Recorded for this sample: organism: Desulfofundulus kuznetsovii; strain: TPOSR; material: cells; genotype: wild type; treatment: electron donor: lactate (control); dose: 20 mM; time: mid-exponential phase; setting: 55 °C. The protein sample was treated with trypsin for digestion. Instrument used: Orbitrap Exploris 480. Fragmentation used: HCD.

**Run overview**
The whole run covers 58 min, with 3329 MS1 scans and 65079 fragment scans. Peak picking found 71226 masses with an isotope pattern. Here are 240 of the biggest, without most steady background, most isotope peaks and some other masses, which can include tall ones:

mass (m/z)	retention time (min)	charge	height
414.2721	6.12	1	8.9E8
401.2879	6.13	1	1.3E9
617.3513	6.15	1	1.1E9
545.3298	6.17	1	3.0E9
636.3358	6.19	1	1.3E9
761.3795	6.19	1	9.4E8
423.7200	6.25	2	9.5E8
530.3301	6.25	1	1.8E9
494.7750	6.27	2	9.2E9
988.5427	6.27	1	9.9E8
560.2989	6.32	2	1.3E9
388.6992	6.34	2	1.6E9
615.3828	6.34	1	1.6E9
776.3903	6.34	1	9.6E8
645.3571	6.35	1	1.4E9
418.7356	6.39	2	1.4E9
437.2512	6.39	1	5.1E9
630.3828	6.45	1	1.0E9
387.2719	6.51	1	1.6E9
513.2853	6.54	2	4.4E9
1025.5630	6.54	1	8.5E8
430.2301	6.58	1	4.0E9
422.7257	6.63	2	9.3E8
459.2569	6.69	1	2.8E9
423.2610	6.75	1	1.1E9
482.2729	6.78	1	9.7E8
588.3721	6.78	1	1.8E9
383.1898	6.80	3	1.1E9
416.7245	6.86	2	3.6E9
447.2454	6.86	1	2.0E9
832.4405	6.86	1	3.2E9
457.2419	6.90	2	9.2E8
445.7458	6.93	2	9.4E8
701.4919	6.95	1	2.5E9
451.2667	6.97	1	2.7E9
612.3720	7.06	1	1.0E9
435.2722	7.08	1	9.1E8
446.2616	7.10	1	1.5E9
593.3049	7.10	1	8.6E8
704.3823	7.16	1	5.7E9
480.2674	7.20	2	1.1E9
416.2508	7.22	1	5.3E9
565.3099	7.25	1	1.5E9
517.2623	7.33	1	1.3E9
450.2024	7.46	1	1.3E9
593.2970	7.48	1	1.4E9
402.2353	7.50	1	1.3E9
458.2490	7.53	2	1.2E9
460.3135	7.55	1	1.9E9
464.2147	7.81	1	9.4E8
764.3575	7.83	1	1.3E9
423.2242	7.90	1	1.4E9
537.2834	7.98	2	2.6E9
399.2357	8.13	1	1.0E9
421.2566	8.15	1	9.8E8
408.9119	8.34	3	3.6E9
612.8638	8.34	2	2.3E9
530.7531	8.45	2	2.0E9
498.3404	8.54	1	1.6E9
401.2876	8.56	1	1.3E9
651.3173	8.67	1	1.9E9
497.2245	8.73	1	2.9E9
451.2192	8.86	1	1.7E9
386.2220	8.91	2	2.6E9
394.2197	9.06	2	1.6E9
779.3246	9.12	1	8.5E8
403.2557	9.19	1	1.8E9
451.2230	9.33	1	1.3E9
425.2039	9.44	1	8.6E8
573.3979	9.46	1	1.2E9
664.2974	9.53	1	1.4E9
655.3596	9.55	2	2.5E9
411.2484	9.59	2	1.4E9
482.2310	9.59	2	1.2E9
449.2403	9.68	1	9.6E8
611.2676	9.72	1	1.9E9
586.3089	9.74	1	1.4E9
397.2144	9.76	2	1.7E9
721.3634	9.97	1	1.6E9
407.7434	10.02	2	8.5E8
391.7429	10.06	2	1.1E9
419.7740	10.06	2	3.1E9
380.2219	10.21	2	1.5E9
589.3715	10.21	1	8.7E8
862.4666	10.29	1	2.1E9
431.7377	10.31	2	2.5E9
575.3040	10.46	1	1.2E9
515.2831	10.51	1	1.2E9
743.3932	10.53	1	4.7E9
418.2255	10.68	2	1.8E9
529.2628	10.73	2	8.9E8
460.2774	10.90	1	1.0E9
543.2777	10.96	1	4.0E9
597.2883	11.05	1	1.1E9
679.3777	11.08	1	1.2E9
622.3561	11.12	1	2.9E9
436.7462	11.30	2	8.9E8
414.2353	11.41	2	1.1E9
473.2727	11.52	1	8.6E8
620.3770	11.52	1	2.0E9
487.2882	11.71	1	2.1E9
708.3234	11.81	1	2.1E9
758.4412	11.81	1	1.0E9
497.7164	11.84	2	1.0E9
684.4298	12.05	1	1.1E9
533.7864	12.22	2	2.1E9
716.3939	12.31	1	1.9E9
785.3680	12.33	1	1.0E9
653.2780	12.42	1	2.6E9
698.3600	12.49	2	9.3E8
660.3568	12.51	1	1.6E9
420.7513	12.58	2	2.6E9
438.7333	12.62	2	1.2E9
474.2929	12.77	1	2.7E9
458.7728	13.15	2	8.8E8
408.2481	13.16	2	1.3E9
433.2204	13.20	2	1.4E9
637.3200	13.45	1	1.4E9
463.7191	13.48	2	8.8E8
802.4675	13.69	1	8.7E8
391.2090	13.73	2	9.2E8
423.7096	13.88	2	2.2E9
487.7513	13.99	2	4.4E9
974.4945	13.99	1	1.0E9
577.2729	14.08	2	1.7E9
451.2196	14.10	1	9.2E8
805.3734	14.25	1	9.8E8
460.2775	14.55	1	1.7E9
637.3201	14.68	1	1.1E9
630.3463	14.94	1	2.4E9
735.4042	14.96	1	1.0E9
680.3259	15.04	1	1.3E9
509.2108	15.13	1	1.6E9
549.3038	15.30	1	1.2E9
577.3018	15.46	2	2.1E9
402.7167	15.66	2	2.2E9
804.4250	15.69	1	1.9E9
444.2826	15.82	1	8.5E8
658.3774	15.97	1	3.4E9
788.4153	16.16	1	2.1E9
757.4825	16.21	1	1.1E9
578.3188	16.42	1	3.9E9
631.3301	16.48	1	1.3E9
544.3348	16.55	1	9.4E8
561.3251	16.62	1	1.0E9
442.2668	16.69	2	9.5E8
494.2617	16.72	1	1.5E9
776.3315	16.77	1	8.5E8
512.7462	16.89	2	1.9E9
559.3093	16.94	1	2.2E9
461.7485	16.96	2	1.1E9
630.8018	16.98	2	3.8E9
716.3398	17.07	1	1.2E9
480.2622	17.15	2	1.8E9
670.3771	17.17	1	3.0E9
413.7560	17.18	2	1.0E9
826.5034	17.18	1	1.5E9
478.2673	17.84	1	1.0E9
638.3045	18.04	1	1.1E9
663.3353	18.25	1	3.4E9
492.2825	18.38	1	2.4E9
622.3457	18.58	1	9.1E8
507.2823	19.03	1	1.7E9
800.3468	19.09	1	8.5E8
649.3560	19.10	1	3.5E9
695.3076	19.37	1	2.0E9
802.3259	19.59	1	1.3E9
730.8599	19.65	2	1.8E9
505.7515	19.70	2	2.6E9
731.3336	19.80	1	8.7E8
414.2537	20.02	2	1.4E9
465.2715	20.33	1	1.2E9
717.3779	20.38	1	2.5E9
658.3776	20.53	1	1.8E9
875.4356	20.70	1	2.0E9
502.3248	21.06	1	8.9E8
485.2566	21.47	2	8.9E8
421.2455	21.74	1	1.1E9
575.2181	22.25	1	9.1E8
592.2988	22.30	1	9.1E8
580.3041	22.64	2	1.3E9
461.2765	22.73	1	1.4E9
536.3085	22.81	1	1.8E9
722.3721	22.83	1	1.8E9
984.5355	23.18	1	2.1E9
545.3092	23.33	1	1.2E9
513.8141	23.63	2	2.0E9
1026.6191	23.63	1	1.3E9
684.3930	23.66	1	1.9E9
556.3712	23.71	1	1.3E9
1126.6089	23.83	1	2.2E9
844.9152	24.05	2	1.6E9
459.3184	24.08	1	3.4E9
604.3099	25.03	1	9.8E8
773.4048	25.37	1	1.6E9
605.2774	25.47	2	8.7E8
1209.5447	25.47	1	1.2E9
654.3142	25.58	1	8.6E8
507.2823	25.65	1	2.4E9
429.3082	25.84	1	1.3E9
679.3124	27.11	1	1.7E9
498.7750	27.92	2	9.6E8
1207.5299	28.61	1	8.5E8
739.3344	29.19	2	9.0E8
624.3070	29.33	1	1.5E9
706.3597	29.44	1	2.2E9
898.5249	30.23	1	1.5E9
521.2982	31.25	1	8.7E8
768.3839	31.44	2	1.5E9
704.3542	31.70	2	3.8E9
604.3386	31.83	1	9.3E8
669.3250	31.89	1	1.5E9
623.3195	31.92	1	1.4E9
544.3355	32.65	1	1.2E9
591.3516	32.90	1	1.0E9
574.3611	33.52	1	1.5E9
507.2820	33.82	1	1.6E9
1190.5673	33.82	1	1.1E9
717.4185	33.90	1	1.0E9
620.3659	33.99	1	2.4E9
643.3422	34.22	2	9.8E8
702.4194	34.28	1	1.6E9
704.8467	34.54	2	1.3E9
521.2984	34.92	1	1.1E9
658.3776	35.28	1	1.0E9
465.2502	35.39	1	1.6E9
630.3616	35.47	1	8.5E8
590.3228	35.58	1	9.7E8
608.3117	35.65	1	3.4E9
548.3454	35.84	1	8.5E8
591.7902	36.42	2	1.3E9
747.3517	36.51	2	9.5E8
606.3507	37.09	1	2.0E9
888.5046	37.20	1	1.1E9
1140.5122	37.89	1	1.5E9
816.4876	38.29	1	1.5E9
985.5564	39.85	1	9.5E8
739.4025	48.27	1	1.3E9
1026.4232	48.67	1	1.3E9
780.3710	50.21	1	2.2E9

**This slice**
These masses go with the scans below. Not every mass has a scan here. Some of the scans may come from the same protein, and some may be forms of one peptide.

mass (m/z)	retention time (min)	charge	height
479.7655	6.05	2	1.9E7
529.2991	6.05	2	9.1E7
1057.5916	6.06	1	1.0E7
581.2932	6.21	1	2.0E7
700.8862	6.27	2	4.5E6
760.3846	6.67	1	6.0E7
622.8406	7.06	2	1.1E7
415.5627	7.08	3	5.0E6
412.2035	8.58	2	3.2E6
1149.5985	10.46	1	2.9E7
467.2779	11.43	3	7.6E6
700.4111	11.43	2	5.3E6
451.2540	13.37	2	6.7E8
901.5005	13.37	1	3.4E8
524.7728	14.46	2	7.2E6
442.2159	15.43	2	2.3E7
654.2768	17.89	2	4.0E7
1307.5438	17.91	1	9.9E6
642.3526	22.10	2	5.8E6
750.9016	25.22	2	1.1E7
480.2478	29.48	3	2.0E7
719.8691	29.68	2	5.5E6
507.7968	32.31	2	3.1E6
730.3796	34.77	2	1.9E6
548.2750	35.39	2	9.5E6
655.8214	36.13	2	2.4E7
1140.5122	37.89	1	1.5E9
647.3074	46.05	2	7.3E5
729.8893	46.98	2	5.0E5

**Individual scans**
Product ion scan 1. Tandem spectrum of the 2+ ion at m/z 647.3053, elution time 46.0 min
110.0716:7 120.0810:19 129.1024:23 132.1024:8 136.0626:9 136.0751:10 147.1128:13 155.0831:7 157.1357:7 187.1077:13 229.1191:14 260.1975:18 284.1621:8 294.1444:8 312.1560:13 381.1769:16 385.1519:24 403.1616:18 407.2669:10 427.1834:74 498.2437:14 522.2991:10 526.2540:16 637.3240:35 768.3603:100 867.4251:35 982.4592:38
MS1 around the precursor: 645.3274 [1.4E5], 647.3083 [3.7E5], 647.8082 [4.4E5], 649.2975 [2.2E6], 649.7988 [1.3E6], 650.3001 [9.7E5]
Best hit: [-17.0265]-QSIDVMDDFLK, probability 99%
From: Uncharacterized protein (SAMN02745219_03056, A0A1M6L4V5, Desulfofundulus thermosubterraneus)
Labelled peaks: {"147.1128": "y1", "260.1975": "y2", "407.2669": "y3", "522.2991": "y4", "637.3240": "y5", "768.3603": "y6", "867.4251": "y7", "982.4592": "y8", "312.1560": "b3", "427.1834": "b4", "526.2540": "b5", "129.1024": "y1-H2O", "294.1444": "b3-H2O", "284.1621": "a3", "229.1191": "internal ID", "120.0810": "imm F"}

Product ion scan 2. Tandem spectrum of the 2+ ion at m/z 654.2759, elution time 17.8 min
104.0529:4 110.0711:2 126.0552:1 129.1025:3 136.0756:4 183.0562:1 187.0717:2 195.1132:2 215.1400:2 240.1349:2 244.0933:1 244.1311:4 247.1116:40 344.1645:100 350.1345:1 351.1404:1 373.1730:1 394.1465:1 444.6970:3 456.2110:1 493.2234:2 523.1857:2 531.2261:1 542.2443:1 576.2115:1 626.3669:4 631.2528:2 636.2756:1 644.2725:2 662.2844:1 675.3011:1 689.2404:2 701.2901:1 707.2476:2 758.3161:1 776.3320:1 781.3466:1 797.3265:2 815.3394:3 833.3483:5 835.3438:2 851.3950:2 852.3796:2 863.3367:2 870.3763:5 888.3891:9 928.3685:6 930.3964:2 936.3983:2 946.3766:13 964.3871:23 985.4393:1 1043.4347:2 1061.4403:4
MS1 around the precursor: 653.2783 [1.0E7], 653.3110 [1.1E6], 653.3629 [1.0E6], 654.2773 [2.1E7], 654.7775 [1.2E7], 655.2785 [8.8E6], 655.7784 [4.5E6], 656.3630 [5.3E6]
Best hit: EKDTGMGGGMPPM, probability 99%
From: Chaperonin GroEL (groEL, A0A1M6E6S5, Desulfofundulus thermosubterraneus)
Labelled peaks: {"247.1116": "y2", "344.1645": "y3", "373.1730": "b3", "662.2844": "b6", "776.3320": "b8", "833.3483": "b9", "964.3871": "b10", "1061.4403": "b11", "531.2261": "b11++", "240.1349": "b2-H2O", "456.2110": "b4-H2O", "644.2725": "b6-H2O", "701.2901": "b7-H2O", "758.3161": "b8-H2O", "815.3394": "b9-H2O", "946.3766": "b10-H2O", "1043.4347": "b11-H2O", "936.3983": "a10", "195.1132": "internal PP", "244.1311": "internal KD", "104.0529": "imm M"}

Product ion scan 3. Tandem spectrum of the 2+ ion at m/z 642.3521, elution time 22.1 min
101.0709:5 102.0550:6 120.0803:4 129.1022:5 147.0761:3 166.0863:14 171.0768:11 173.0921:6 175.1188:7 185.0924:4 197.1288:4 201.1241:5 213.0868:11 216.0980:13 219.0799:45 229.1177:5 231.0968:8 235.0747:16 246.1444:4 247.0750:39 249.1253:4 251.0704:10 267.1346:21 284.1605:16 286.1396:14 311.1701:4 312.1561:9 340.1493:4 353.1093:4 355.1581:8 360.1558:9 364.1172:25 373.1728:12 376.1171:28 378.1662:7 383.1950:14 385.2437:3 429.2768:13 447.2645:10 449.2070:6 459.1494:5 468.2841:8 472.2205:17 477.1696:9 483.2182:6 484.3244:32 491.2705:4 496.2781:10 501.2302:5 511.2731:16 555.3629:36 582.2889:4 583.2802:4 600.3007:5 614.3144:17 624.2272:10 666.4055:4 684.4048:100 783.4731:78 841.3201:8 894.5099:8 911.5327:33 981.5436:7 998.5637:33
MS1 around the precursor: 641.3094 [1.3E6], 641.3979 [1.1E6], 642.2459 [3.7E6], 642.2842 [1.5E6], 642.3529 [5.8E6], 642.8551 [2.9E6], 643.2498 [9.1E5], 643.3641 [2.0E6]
Best hit: GDLSQVEAPLVR, probability 99%
From: Riboflavin biosynthesis protein RibBA (ribBA, A0A1M6KFX9, Desulfofundulus thermosubterraneus)
Labelled peaks: {"175.1188": "y1", "484.3244": "y4", "555.3629": "y5", "684.4048": "y6", "783.4731": "y7", "911.5327": "y8", "998.5637": "y9", "286.1396": "b3", "373.1728": "b4", "501.2302": "b5", "600.3007": "b6", "894.5099": "y8-NH3", "447.2645": "y8-H2O++", "981.5436": "y9-NH3", "491.2705": "y9-NH3++", "355.1581": "b4-H2O", "483.2182": "b5-H2O", "582.2889": "b6-H2O", "201.1241": "internal LS", "216.0980": "internal SQ", "229.1177": "internal DL", "101.0709": "imm Q", "102.0550": "imm E"}

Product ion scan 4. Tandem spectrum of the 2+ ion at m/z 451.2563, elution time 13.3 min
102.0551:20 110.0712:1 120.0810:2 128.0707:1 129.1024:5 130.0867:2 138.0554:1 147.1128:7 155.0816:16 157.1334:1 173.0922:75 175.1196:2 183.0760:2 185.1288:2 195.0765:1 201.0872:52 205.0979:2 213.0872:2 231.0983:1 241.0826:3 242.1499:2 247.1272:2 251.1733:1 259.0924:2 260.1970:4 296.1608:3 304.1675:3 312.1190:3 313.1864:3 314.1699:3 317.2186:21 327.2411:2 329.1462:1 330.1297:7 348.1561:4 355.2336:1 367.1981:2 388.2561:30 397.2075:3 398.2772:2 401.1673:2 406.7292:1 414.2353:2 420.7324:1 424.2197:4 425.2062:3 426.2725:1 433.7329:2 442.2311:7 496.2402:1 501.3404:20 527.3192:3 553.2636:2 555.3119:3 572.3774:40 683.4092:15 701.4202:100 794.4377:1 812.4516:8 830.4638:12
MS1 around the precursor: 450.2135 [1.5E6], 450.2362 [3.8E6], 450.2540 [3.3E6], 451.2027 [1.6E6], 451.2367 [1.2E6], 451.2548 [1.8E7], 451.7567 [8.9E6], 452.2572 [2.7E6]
Best hit: AEEALAGLK, probability 99%
From: Uncharacterized protein (SAMN02745219_03056, A0A1M6L4V5, Desulfofundulus thermosubterraneus)
Labelled peaks: {"147.1128": "y1", "260.1970": "y2", "317.2186": "y3", "388.2561": "y4", "501.3404": "y5", "251.1733": "y5++", "572.3774": "y6", "701.4202": "y7", "830.4638": "y8", "201.0872": "b2", "330.1297": "b3", "401.1673": "b4", "129.1024": "y1-H2O", "130.0867": "y1-NH3", "683.4092": "y7-H2O", "812.4516": "y8-H2O", "406.7292": "y8-H2O++", "183.0760": "b2-H2O", "312.1190": "b3-H2O", "496.2402": "b5-H2O", "173.0922": "a2", "157.1334": "internal AL-CO", "185.1288": "internal AL", "231.0983": "internal EE-CO", "241.0826": "internal EE-H2O", "242.1499": "internal LAG", "259.0924": "internal EE", "296.1608": "internal EAL-H2O", "313.1864": "internal ALAG", "314.1699": "internal EAL", "355.2336": "internal LAGL", "102.0551": "imm E"}

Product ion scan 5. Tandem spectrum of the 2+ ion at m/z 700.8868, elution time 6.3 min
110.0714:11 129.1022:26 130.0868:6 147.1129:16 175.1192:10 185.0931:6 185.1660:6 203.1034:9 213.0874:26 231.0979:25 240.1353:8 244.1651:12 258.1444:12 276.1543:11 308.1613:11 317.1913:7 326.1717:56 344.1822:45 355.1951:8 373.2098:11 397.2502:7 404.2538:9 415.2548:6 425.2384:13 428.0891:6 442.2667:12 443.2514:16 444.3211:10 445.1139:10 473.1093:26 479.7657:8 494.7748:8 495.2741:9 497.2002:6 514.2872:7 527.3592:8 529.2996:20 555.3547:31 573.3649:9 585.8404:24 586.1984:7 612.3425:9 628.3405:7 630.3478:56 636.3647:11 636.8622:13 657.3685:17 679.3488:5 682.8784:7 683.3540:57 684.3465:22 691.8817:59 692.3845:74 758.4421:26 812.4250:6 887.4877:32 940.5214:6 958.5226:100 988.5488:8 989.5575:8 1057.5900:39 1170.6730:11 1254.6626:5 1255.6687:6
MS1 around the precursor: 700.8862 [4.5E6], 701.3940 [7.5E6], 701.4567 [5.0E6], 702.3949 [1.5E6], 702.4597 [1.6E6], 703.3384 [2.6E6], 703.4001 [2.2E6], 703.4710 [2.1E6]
Best hit: ETLVAEKPEKEK, probability 99%
From: Chaperonin GroEL (groEL, A0A1M6E6S5, Desulfofundulus thermosubterraneus)
Labelled peaks: {"147.1129": "y1", "276.1543": "y2", "404.2538": "y3", "630.3478": "y5", "758.4421": "y6", "887.4877": "y7", "958.5226": "y8", "479.7657": "y8++", "1057.5900": "y9", "529.2996": "y9++", "1170.6730": "y10", "585.8404": "y10++", "636.3647": "y11++", "231.0979": "b2", "344.1822": "b3", "443.2514": "b4", "514.2872": "b5", "1254.6626": "b11", "129.1022": "y1-H2O", "130.0868": "y1-NH3", "258.1444": "y2-H2O", "612.3425": "y5-H2O", "213.0874": "b2-H2O", "326.1717": "b3-H2O", "425.2384": "b4-H2O", "203.1034": "a2", "415.2548": "a4", "691.8817": "precursor-H2O++", "636.8622": "y11++ isotope", "692.3845": "precursor-H2O++ isotope", "1255.6687": "b11 isotope"}

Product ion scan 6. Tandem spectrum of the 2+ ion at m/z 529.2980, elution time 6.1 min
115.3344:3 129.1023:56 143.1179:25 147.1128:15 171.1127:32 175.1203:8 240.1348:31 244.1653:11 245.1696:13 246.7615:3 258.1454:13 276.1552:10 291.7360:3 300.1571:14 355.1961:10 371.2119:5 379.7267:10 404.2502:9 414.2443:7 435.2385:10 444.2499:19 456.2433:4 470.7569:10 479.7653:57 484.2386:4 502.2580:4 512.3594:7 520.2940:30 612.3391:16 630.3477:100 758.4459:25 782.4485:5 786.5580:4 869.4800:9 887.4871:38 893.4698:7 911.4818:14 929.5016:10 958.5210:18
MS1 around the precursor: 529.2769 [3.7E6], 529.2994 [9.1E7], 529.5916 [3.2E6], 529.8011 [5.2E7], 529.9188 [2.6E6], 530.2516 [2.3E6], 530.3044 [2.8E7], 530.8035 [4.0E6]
Relative to scan 5, the neutral mass is about 343.18 Da lighter. Shared peaks include that scan's y1, y2, y3, y5, y6, y7, y8 and y8++. Shifted by that mass: scan 5's b5 to 171.1127 (b2 here), b11 to 911.4818 (b8 here).
Best hit: VAEKPEKEK, probability 99%
From: Chaperonin GroEL (groEL, A0A1M6E6S5, Desulfofundulus thermosubterraneus)
Labelled peaks: {"147.1128": "y1", "276.1552": "y2", "404.2502": "y3", "630.3477": "y5", "758.4459": "y6", "379.7267": "y6++", "887.4871": "y7", "444.2499": "y7++", "958.5210": "y8", "479.7653": "y8++", "171.1127": "b2", "300.1571": "b3", "782.4485": "b7", "911.4818": "b8", "456.2433": "b8++", "129.1023": "y1-H2O", "258.1454": "y2-H2O", "612.3391": "y5-H2O", "371.2119": "y6-NH3++", "869.4800": "y7-H2O", "435.2385": "y7-H2O++", "470.7569": "y8-H2O++", "893.4698": "b8-H2O", "143.1179": "a2", "520.2940": "precursor-H2O++", "355.1961": "internal EKP", "484.2386": "internal EKPE"}

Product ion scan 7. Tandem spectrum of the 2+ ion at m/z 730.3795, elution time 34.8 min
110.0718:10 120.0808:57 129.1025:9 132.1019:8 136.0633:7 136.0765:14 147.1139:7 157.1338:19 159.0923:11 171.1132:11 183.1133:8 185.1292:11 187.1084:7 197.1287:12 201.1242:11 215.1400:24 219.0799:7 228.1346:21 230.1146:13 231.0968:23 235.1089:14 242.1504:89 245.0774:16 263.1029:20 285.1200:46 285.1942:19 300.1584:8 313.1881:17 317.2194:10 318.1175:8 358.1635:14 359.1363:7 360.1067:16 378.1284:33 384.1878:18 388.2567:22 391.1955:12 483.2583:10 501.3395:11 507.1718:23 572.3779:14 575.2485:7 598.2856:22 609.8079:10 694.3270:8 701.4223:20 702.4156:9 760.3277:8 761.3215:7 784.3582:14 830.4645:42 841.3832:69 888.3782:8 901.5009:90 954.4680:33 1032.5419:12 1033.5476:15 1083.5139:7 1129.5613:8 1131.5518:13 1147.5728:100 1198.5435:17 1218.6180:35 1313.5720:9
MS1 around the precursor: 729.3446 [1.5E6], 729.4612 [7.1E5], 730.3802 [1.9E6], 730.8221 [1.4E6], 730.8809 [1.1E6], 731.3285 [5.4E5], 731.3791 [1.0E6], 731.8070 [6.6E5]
Compared with scan 4, this peptide measures about 558.25 Da heavier. The peaks in common include that scan's y1, y3, y4, y5, y6, y7 and y8. Moved by the same mass: scan 4's b3 to 888.3782 (b9 here).
Best hit: AGLAN[+0.9840]MAEEALAGLK, probability 99%
From: Uncharacterized protein (SAMN02745219_03056, A0A1M6L4V5, Desulfofundulus thermosubterraneus)
Labelled peaks: {"147.1139": "y1", "317.2194": "y3", "388.2567": "y4", "501.3395": "y5", "572.3779": "y6", "701.4223": "y7", "830.4645": "y8", "901.5009": "y9", "1032.5419": "y10", "1147.5728": "y11", "1218.6180": "y12", "609.8079": "y12++", "242.1504": "b3", "313.1881": "b4", "888.3782": "b9", "129.1025": "y1-H2O", "1129.5613": "y11-H2O", "285.1942": "a4", "300.1584": "internal LAN[+0.9840]", "1033.5476": "y10 isotope"}

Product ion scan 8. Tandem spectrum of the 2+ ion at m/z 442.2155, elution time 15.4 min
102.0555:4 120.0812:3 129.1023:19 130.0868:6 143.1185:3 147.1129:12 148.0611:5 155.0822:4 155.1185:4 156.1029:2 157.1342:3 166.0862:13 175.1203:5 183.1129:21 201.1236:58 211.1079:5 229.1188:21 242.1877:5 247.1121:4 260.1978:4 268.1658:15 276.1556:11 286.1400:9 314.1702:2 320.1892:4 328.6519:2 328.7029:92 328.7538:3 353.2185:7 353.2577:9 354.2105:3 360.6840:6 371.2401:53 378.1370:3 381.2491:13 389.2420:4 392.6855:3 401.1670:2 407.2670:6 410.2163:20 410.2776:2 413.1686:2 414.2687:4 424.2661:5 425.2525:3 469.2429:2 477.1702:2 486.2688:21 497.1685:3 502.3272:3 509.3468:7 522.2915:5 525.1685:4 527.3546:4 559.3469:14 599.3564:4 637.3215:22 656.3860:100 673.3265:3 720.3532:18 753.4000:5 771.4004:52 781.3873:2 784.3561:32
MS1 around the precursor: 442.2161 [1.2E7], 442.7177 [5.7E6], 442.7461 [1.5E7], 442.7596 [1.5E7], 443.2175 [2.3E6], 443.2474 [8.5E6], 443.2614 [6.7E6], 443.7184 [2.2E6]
Relative to scan 1, the neutral mass is about 410.18 Da lighter. Shared peaks include scan 1's y1, y2, y3, y4 and y5.
Best hit: VM[+15.9949]DDFLK, probability 90%
From: Uncharacterized protein (SAMN02745219_03056, A0A1M6L4V5, Desulfofundulus thermosubterraneus)
Labelled peaks: {"147.1129": "y1", "260.1978": "y2", "407.2670": "y3", "522.2915": "y4", "637.3215": "y5", "784.3561": "y6", "392.6855": "y6++", "247.1121": "b2", "477.1702": "b4", "129.1023": "y1-H2O", "130.0868": "y1-NH3", "242.1877": "y2-H2O", "360.6840": "y6-CH4SO++", "183.1129": "b2-CH4SO", "413.1686": "b4-CH4SO", "673.3265": "b6-CH4SO", "410.2163": "precursor-CH4SO++", "120.0812": "imm F"}

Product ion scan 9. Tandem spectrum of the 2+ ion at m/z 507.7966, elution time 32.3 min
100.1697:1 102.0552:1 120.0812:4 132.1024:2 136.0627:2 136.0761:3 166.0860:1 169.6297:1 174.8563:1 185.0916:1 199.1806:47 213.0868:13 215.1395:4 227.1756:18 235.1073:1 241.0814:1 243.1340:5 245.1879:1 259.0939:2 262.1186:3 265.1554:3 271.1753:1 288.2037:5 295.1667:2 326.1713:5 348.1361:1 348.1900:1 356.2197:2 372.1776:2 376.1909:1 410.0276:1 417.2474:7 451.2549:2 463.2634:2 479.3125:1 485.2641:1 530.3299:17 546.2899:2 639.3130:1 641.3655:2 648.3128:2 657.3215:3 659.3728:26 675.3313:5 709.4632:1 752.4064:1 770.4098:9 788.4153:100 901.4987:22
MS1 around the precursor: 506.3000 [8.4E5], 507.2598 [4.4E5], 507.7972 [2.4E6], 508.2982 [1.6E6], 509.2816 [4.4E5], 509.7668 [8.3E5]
Best hit: LLEELERL, probability 99%
From: Global transcriptional regulator CodY (codY, A0A1M6EYE4, Desulfofundulus thermosubterraneus)
Labelled peaks: {"132.1024": "y1", "288.2037": "y2", "417.2474": "y3", "530.3299": "y4", "659.3728": "y5", "788.4153": "y6", "901.4987": "y7", "451.2549": "y7++", "227.1756": "b2", "356.2197": "b3", "485.2641": "b4", "271.1753": "y2-NH3", "641.3655": "y5-H2O", "770.4098": "y6-H2O", "199.1806": "a2", "215.1395": "internal LE-CO", "241.0814": "internal EE-H2O", "243.1340": "internal LE", "259.0939": "internal EE", "372.1776": "internal LEE", "102.0552": "imm E"}

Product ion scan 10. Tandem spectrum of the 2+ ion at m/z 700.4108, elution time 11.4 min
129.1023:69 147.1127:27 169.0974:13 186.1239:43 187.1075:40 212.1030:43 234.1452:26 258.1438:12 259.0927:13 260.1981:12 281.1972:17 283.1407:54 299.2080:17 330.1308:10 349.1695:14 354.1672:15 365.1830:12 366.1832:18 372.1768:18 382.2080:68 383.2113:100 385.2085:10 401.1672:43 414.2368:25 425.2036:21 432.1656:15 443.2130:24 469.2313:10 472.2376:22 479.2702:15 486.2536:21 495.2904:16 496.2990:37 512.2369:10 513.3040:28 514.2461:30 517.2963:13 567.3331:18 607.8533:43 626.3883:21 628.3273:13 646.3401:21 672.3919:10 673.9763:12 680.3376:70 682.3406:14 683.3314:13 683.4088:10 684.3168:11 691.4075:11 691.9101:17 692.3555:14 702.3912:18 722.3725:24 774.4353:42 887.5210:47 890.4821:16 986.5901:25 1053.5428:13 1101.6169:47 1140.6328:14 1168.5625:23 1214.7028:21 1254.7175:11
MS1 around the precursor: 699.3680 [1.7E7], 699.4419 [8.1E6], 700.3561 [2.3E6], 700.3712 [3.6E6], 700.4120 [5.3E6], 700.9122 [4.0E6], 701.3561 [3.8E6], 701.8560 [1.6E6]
Best hit: GKLDVIKEEQIK, probability 99%
From: Twitching motility protein PilT (SAMN02745218_01316, A0A1M4YCI7, Desulfofundulus australicus)
Labelled peaks: {"147.1127": "y1", "260.1981": "y2", "517.2963": "y4", "646.3401": "y5", "774.4353": "y6", "887.5210": "y7", "986.5901": "y8", "1101.6169": "y9", "1214.7028": "y10", "607.8533": "y10++", "186.1239": "b2", "299.2080": "b3", "414.2368": "b4", "513.3040": "b5", "626.3883": "b6", "1140.6328": "b10", "129.1023": "y1-H2O", "628.3273": "y5-H2O", "169.0974": "b2-NH3", "281.1972": "b3-H2O", "495.2904": "b5-H2O", "691.4075": "precursor-H2O++", "691.9101": "precursor-H2O++ isotope"}

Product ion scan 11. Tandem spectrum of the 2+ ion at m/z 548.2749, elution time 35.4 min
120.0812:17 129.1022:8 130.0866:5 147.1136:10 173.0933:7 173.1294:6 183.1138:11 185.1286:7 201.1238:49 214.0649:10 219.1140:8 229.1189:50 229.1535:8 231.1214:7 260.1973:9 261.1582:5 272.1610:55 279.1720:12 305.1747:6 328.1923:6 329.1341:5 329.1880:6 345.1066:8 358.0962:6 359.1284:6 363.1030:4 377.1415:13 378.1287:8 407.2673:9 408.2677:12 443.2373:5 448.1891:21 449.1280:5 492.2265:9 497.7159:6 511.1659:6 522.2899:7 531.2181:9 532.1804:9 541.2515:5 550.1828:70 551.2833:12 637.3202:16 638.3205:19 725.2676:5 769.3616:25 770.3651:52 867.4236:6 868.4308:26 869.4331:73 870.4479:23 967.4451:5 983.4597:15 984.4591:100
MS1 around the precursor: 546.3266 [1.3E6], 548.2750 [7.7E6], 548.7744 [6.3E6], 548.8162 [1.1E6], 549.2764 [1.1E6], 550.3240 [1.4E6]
Relative to scan 1, the neutral mass is about 198.06 Da lighter. The peaks in common include that scan's y1, y2, y3, y4, y5 and y7. Moved by the same mass: that scan's b4 to 229.1189 (b2 here), b5 to 328.1923 (b3 here).
Best hit: IDVMDDFLK, probability 99%
From: Uncharacterized protein (SAMN02745219_03056, A0A1M6L4V5, Desulfofundulus thermosubterraneus)
Labelled peaks: {"147.1136": "y1", "260.1973": "y2", "407.2673": "y3", "522.2899": "y4", "637.3202": "y5", "867.4236": "y7", "229.1189": "b2", "328.1923": "b3", "129.1022": "y1-H2O", "130.0866": "y1-NH3", "201.1238": "a2", "378.1287": "internal DDF", "120.0812": "imm F"}

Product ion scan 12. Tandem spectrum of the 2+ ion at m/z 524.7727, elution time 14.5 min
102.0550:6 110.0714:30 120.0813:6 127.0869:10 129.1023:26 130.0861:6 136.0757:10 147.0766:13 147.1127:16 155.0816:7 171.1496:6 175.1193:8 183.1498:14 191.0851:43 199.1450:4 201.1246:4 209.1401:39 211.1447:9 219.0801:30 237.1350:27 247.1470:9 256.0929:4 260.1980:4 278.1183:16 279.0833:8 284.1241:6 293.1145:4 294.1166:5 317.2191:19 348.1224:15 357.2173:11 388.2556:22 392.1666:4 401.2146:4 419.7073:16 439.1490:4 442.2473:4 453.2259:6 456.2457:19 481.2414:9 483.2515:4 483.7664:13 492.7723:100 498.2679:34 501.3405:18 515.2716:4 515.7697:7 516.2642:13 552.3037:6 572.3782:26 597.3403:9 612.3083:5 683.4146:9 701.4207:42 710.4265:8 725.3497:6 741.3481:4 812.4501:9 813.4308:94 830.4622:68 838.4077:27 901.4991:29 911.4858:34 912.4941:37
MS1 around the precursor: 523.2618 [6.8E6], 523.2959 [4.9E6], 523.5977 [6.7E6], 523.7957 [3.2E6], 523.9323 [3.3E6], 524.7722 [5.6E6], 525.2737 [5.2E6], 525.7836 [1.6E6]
Relative to scan 4, this peptide measures about 147.03 Da heavier. Shared peaks include that scan's y1, y2, y3, y4, y5, y6, y7 and y8. Shifted by that mass: scan 4's b2 to 348.1224 (b3 here).
Best hit: M[+15.9949]AEEALAGLK, probability 99%
From: Uncharacterized protein (SAMN02745219_03056, A0A1M6L4V5, Desulfofundulus thermosubterraneus)
Labelled peaks: {"147.1127": "y1", "260.1980": "y2", "317.2191": "y3", "388.2556": "y4", "501.3405": "y5", "572.3782": "y6", "701.4207": "y7", "830.4622": "y8", "901.4991": "y9", "219.0801": "b2", "348.1224": "b3", "129.1023": "y1-H2O", "130.0861": "y1-NH3", "683.4146": "y7-H2O", "812.4501": "y8-H2O", "813.4308": "y8-NH3", "442.2473": "y9-H2O++", "155.0816": "b2-CH4SO", "284.1241": "b3-CH4SO", "725.3497": "b8-CH4SO", "191.0851": "a2", "492.7723": "precursor-CH4SO++", "515.7697": "precursor-H2O++", "102.0550": "imm E"}

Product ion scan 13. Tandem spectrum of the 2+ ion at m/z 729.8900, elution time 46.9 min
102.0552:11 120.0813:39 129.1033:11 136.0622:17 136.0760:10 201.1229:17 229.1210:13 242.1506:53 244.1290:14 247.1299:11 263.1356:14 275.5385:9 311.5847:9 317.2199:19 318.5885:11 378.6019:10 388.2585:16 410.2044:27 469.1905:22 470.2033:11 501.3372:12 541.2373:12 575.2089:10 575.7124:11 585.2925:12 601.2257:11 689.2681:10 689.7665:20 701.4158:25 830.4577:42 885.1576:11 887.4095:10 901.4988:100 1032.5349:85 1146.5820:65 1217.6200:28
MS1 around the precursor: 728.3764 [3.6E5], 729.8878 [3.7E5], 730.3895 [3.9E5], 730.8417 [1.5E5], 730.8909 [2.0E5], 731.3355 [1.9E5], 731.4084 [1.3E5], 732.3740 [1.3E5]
Relative to scan 7, this peptide measures about 0.98 Da lighter. Shared peaks include that scan's b3, y3, y4, y5, y7, y8, y9 and y10. Moved by the same mass: scan 7's b9 to 887.4095, y11 to 1146.5820, y12 to 1217.6200.
Best hit: AGLANMAEEALAGLK, probability 99%
From: Uncharacterized protein (SAMN02745219_03056, A0A1M6L4V5, Desulfofundulus thermosubterraneus)
Labelled peaks: {"317.2199": "y3", "388.2585": "y4", "501.3372": "y5", "701.4158": "y7", "830.4577": "y8", "901.4988": "y9", "1032.5349": "y10", "1146.5820": "y11", "1217.6200": "y12", "242.1506": "b3", "887.4095": "b9", "129.1033": "y1-H2O", "410.2044": "b5-NH3", "541.2373": "b6-NH3", "102.0552": "imm E"}

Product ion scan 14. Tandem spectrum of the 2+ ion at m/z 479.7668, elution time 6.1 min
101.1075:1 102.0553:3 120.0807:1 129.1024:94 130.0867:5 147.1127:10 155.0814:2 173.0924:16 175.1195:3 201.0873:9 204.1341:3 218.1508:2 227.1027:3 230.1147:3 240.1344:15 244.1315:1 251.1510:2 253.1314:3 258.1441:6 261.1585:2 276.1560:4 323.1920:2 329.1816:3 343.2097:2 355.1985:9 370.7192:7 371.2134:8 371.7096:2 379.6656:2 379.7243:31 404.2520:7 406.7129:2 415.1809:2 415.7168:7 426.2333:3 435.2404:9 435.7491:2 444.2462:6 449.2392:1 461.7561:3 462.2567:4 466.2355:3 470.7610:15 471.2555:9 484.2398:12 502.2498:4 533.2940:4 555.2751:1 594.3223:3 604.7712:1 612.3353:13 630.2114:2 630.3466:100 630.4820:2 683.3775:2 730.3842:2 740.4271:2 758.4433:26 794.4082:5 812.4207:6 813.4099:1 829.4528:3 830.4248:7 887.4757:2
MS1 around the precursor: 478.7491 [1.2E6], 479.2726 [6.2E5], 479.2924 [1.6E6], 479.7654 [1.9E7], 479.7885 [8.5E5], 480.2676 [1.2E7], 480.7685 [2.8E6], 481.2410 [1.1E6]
Relative to scan 6, the neutral mass is about 99.06 Da lighter. The two peak together, so the shorter may have broken off the longer in the ion source. Recurring here: scan 6's y1, y2, y3, y5, y6, y6++, y7 and y7++. Moved by the same mass, divided by the ion's charge: that scan's b7 to 683.3775 (b6 here), b8 to 812.4207 (b7 here), b8++ to 406.7129 (b7++ here).
Best hit: AEKPEKEK, probability 99%
From: Chaperonin GroEL (groEL, A0A1M6E6S5, Desulfofundulus thermosubterraneus)
Labelled peaks: {"147.1127": "y1", "276.1560": "y2", "404.2520": "y3", "533.2940": "y4", "630.3466": "y5", "758.4433": "y6", "379.7243": "y6++", "887.4757": "y7", "444.2462": "y7++", "201.0873": "b2", "329.1816": "b3", "426.2333": "b4", "555.2751": "b5", "683.3775": "b6", "812.4207": "b7", "406.7129": "b7++", "129.1024": "y1-H2O", "130.0867": "y1-NH3", "258.1441": "y2-H2O", "612.3353": "y5-H2O", "740.4271": "y6-H2O", "370.7192": "y6-H2O++", "371.2134": "y6-NH3++", "435.2404": "y7-H2O++", "794.4082": "b7-H2O", "173.0924": "a2", "470.7610": "precursor-H2O++", "471.2555": "precursor-NH3++", "227.1027": "internal PE", "355.1985": "internal EKP", "484.2398": "internal EKPE", "101.1075": "imm K", "102.0553": "imm E"}

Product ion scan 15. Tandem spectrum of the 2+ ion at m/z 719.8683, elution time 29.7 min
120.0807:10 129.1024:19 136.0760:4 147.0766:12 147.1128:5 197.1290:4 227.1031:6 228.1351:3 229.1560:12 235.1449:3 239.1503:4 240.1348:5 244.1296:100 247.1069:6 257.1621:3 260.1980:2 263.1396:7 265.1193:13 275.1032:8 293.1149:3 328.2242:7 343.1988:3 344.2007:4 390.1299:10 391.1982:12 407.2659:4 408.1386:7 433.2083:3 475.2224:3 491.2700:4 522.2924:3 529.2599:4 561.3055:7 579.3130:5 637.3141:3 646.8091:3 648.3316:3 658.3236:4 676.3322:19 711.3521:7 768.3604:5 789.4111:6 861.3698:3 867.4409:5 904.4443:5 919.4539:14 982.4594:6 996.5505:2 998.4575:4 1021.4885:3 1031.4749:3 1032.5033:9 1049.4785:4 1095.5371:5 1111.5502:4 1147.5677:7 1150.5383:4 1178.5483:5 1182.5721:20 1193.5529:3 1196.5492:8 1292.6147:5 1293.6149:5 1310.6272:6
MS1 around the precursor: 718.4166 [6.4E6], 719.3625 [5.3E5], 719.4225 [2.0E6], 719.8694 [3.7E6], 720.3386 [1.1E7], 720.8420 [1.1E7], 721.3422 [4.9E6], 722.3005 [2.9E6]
Relative to scan 11, this peptide measures about 343.19 Da heavier. Shared peaks include scan 11's y1, y2, y3, y4, y5 and y7.
Best hit: KQSIDVMDDFLK, probability 99%
From: Uncharacterized protein (SAMN02745219_03056, A0A1M6L4V5, Desulfofundulus thermosubterraneus)
Labelled peaks: {"147.1128": "y1", "260.1980": "y2", "407.2659": "y3", "522.2924": "y4", "637.3141": "y5", "768.3604": "y6", "867.4409": "y7", "982.4594": "y8", "1095.5371": "y9", "1182.5721": "y10", "1310.6272": "y11", "257.1621": "b2", "1292.6147": "b11", "646.8091": "b11++", "129.1024": "y1-H2O", "1293.6149": "y11-NH3", "239.1503": "b2-H2O", "240.1348": "b2-NH3", "711.3521": "precursor-NH3++", "120.0807": "imm F"}

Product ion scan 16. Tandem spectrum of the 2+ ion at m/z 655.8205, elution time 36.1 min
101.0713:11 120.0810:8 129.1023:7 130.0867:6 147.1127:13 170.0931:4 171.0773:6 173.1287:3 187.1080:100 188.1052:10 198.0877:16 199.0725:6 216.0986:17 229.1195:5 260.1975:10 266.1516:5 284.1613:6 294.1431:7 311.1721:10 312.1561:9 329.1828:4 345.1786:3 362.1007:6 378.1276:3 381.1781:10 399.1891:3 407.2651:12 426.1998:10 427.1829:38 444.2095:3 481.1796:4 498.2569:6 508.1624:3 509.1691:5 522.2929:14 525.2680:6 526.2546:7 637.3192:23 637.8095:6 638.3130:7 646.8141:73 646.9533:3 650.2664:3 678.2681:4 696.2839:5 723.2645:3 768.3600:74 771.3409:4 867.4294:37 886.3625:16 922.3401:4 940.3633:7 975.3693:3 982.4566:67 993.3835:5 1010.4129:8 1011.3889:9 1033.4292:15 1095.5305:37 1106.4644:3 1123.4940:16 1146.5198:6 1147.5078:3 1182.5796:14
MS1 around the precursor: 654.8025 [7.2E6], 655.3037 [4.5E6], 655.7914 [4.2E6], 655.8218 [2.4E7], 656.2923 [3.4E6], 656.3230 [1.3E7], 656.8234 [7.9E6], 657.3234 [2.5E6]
Against scan 1, the neutral mass is about 17.03 Da heavier. Recurring here: scan 1's y1, y2, y3, y4, y5, y6, y7 and y8. Moved by the same mass: that scan's b3 to 329.1828, b4 to 444.2095.
Best hit: QSIDVMDDFLK, probability 99%
From: Uncharacterized protein (SAMN02745219_03056, A0A1M6L4V5, Desulfofundulus thermosubterraneus)
Labelled peaks: {"147.1127": "y1", "260.1975": "y2", "407.2651": "y3", "522.2929": "y4", "637.3192": "y5", "768.3600": "y6", "867.4294": "y7", "982.4566": "y8", "1095.5305": "y9", "1182.5796": "y10", "216.0986": "b2", "329.1828": "b3", "444.2095": "b4", "129.1023": "y1-H2O", "130.0867": "y1-NH3", "198.0877": "b2-H2O", "199.0725": "b2-NH3", "311.1721": "b3-H2O", "312.1561": "b3-NH3", "426.1998": "b4-H2O", "427.1829": "b4-NH3", "525.2680": "b5-H2O", "526.2546": "b5-NH3", "771.3409": "b7-H2O", "886.3625": "b8-H2O", "1033.4292": "b9-H2O", "1146.5198": "b10-H2O", "1147.5078": "b10-NH3", "101.0713": "a1", "188.1052": "a2", "646.8141": "precursor-H2O++", "229.1195": "internal ID", "362.1007": "internal MDD", "378.1276": "internal DDF", "509.1691": "internal MDDF", "120.0810": "imm F"}

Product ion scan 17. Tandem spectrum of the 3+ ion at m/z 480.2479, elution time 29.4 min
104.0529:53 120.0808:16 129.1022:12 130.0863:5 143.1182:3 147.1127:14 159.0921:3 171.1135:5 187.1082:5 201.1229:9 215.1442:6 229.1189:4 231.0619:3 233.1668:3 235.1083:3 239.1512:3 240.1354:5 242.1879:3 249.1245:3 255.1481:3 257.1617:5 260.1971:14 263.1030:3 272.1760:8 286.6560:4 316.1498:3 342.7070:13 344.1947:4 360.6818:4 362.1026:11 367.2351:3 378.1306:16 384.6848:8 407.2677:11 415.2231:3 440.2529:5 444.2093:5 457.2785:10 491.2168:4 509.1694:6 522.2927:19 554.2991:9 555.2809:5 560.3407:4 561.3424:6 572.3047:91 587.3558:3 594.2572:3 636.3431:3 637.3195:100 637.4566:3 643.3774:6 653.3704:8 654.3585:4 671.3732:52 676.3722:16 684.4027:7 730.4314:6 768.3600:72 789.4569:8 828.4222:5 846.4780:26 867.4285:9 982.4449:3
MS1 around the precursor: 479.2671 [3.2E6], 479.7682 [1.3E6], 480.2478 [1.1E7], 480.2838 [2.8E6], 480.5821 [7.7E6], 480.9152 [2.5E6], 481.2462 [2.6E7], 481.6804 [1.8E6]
Same neutral mass as scan 15, at another charge and at about the same time. Recurring here: that scan's b2, y1, y2, y3, y4, y5, y6 and y7.
Best hit: KQSIDVMDDFLK, probability 99%
From: Uncharacterized protein (SAMN02745219_03056, A0A1M6L4V5, Desulfofundulus thermosubterraneus)
Labelled peaks: {"147.1127": "y1", "260.1971": "y2", "407.2677": "y3", "522.2927": "y4", "637.3195": "y5", "768.3600": "y6", "384.6848": "y6++", "867.4285": "y7", "257.1617": "b2", "344.1947": "b3", "457.2785": "b4", "572.3047": "b5", "286.6560": "b5++", "671.3732": "b6", "129.1022": "y1-H2O", "130.0863": "y1-NH3", "242.1879": "y2-H2O", "239.1512": "b2-H2O", "240.1354": "b2-NH3", "120.0808": "b2-H2O++", "440.2529": "b4-NH3", "554.2991": "b5-H2O", "555.2809": "b5-NH3", "643.3774": "a6", "201.1229": "internal SI", "229.1189": "internal ID", "231.0619": "internal DD", "235.1083": "internal DF-CO", "263.1030": "internal DF", "316.1498": "internal SID", "362.1026": "internal MDD", "378.1306": "internal DDF", "444.2093": "internal QSID", "491.2168": "internal DDFL", "509.1694": "internal MDDF", "104.0529": "imm M"}

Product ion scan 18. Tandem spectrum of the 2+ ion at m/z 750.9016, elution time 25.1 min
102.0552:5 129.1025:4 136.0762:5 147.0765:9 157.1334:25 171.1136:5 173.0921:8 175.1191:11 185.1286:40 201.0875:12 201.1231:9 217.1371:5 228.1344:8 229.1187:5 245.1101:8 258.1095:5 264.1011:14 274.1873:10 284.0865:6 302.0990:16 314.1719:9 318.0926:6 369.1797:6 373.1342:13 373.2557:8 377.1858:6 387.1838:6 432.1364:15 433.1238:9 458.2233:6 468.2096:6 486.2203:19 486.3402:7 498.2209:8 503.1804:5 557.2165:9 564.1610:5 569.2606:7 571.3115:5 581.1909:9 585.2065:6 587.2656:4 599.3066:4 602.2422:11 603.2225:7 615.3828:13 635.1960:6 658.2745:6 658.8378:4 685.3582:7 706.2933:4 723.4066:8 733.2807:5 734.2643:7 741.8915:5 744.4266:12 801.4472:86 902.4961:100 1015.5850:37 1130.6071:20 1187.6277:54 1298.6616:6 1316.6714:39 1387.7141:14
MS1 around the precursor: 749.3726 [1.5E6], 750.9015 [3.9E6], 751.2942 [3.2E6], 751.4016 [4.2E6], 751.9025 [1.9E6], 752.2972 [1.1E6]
Best hit: IAEGDLTGEELVVR, probability 99%
From: Methyl-accepting chemotaxis protein (SAMN02745219_01764, A0A1M6GK84, Desulfofundulus thermosubterraneus)
Labelled peaks: {"175.1191": "y1", "274.1873": "y2", "373.2557": "y3", "486.3402": "y4", "615.3828": "y5", "744.4266": "y6", "801.4472": "y7", "902.4961": "y8", "1015.5850": "y9", "1130.6071": "y10", "1187.6277": "y11", "1316.6714": "y12", "658.8378": "y12++", "1387.7141": "y13", "185.1286": "b2", "314.1719": "b3", "486.2203": "b5", "599.3066": "b6", "1298.6616": "y12-H2O", "685.3582": "y13-H2O++", "468.2096": "b5-H2O", "157.1334": "a2", "458.2233": "a5", "571.3115": "a6", "741.8915": "precursor-H2O++", "173.0921": "internal AE-CO", "201.0875": "internal AE", "201.1231": "internal DL-CO", "229.1187": "internal DL", "258.1095": "internal AEG", "284.0865": "internal EGD-H2O", "302.0990": "internal EGD", "373.1342": "internal AEGD", "102.0552": "imm E"}

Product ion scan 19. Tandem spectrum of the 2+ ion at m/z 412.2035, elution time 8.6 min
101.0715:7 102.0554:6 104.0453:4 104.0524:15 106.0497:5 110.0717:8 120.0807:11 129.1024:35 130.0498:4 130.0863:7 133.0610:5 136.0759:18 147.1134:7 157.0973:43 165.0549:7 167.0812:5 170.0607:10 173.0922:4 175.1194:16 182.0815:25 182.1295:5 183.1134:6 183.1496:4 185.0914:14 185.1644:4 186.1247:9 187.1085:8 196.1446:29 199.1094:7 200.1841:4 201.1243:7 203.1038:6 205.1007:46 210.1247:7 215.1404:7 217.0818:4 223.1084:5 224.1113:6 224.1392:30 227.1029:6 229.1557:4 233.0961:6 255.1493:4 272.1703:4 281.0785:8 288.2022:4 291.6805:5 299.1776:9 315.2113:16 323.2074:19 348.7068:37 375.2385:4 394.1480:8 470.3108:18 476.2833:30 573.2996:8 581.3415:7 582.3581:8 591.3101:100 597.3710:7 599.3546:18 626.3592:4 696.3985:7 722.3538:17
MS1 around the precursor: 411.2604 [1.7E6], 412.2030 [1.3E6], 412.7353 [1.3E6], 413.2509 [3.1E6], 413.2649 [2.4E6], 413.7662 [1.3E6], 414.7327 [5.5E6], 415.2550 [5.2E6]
Best hit: TMDTSLR, probability 99%
From: Twitching motility protein PilT (SAMN02745218_01316, A0A1M4YCI7, Desulfofundulus australicus)
Labelled peaks: {"175.1194": "y1", "288.2022": "y2", "375.2385": "y3", "476.2833": "y4", "591.3101": "y5", "722.3538": "y6", "233.0961": "b2", "573.2996": "y5-H2O", "205.1007": "a2", "104.0524": "imm M"}

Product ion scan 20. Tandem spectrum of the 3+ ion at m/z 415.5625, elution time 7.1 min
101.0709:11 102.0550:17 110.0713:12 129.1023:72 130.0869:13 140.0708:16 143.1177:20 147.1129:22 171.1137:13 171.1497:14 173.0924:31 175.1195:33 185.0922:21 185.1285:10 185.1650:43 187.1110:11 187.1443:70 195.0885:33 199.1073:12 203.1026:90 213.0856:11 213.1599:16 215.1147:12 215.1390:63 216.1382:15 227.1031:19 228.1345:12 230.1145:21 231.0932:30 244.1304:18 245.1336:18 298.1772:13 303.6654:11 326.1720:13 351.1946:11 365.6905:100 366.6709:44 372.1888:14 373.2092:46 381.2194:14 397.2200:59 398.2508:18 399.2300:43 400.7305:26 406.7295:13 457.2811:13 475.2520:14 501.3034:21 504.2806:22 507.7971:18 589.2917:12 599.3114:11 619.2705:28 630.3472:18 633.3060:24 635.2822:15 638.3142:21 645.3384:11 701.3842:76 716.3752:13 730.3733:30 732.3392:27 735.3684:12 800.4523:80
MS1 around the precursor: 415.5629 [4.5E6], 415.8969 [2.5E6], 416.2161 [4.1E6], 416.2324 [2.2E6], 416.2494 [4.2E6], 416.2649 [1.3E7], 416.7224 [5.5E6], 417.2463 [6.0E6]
Best hit: TETLVAEKPEK, probability 99%
From: Chaperonin GroEL (groEL, A0A1M6E6S5, Desulfofundulus thermosubterraneus)
Labelled peaks: {"147.1129": "y1", "373.2092": "y3", "187.1110": "y3++", "501.3034": "y4", "630.3472": "y5", "701.3842": "y6", "351.1946": "y6++", "800.4523": "y7", "400.7305": "y7++", "507.7971": "y9++", "129.1023": "y1-H2O", "130.0869": "y1-NH3", "213.0856": "b2-H2O", "203.1026": "a2", "102.0550": "imm E"}

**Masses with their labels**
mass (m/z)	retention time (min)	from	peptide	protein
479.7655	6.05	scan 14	AEKPEKEK	groEL
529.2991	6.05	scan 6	VAEKPEKEK	groEL
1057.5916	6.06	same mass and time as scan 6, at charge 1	VAEKPEKEK	groEL
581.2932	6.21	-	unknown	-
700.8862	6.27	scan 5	ETLVAEKPEKEK	groEL
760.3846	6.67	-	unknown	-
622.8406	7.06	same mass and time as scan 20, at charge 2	TETLVAEKPEK	groEL
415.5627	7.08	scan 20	TETLVAEKPEK	groEL
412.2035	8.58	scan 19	TMDTSLR	Twitching motility protein PilT (A0A1M4YCI7)
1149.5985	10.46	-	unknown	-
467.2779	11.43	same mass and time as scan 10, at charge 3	GKLDVIKEEQIK	Twitching motility protein PilT (A0A1M4YCI7)
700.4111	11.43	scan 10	GKLDVIKEEQIK	Twitching motility protein PilT (A0A1M4YCI7)
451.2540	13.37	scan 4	AEEALAGLK	Uncharacterized protein (A0A1M6L4V5)
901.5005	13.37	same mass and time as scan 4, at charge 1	AEEALAGLK	Uncharacterized protein (A0A1M6L4V5)
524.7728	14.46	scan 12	M[+15.9949]AEEALAGLK	Uncharacterized protein (A0A1M6L4V5)
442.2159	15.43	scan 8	VM[+15.9949]DDFLK	Uncharacterized protein (A0A1M6L4V5)
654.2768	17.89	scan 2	EKDTGMGGGMPPM	groEL
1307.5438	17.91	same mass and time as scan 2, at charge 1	EKDTGMGGGMPPM	groEL
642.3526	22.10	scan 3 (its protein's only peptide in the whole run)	GDLSQVEAPLVR	ribBA (rests on one peptide)
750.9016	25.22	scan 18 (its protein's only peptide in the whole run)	IAEGDLTGEELVVR	Methyl-accepting chemotaxis protein (A0A1M6GK84) (rests on one peptide)
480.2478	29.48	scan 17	KQSIDVMDDFLK	Uncharacterized protein (A0A1M6L4V5)
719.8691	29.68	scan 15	KQSIDVMDDFLK	Uncharacterized protein (A0A1M6L4V5)
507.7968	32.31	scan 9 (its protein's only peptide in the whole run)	LLEELERL	codY (rests on one peptide)
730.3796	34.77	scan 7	AGLAN[+0.9840]MAEEALAGLK	Uncharacterized protein (A0A1M6L4V5)
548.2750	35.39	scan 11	IDVMDDFLK	Uncharacterized protein (A0A1M6L4V5)
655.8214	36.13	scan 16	QSIDVMDDFLK	Uncharacterized protein (A0A1M6L4V5)
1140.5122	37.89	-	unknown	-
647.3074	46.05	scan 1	[-17.0265]-QSIDVMDDFLK	Uncharacterized protein (A0A1M6L4V5)
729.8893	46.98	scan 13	AGLANMAEEALAGLK	Uncharacterized protein (A0A1M6L4V5)

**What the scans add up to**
- Scans 1, 4, 7, 8, 11, 12, 13, 15, 16 and 17: 7 peptides of Uncharacterized protein (SAMN02745219_03056, A0A1M6L4V5, Desulfofundulus thermosubterraneus). These scans cover residues 20-34 and 83-94 of its 96 residues.
- Scans 2, 5, 6, 14 and 20: 5 peptides of Chaperonin GroEL (groEL, A0A1M6E6S5, Desulfofundulus thermosubterraneus). These scans cover residues 516-539 of its 539 residues.
- Scans 10 and 19: 2 peptides of Twitching motility protein PilT (SAMN02745218_01316, A0A1M4YCI7, Desulfofundulus australicus). These scans cover residues 44-55 and 331-337 of its 366 residues.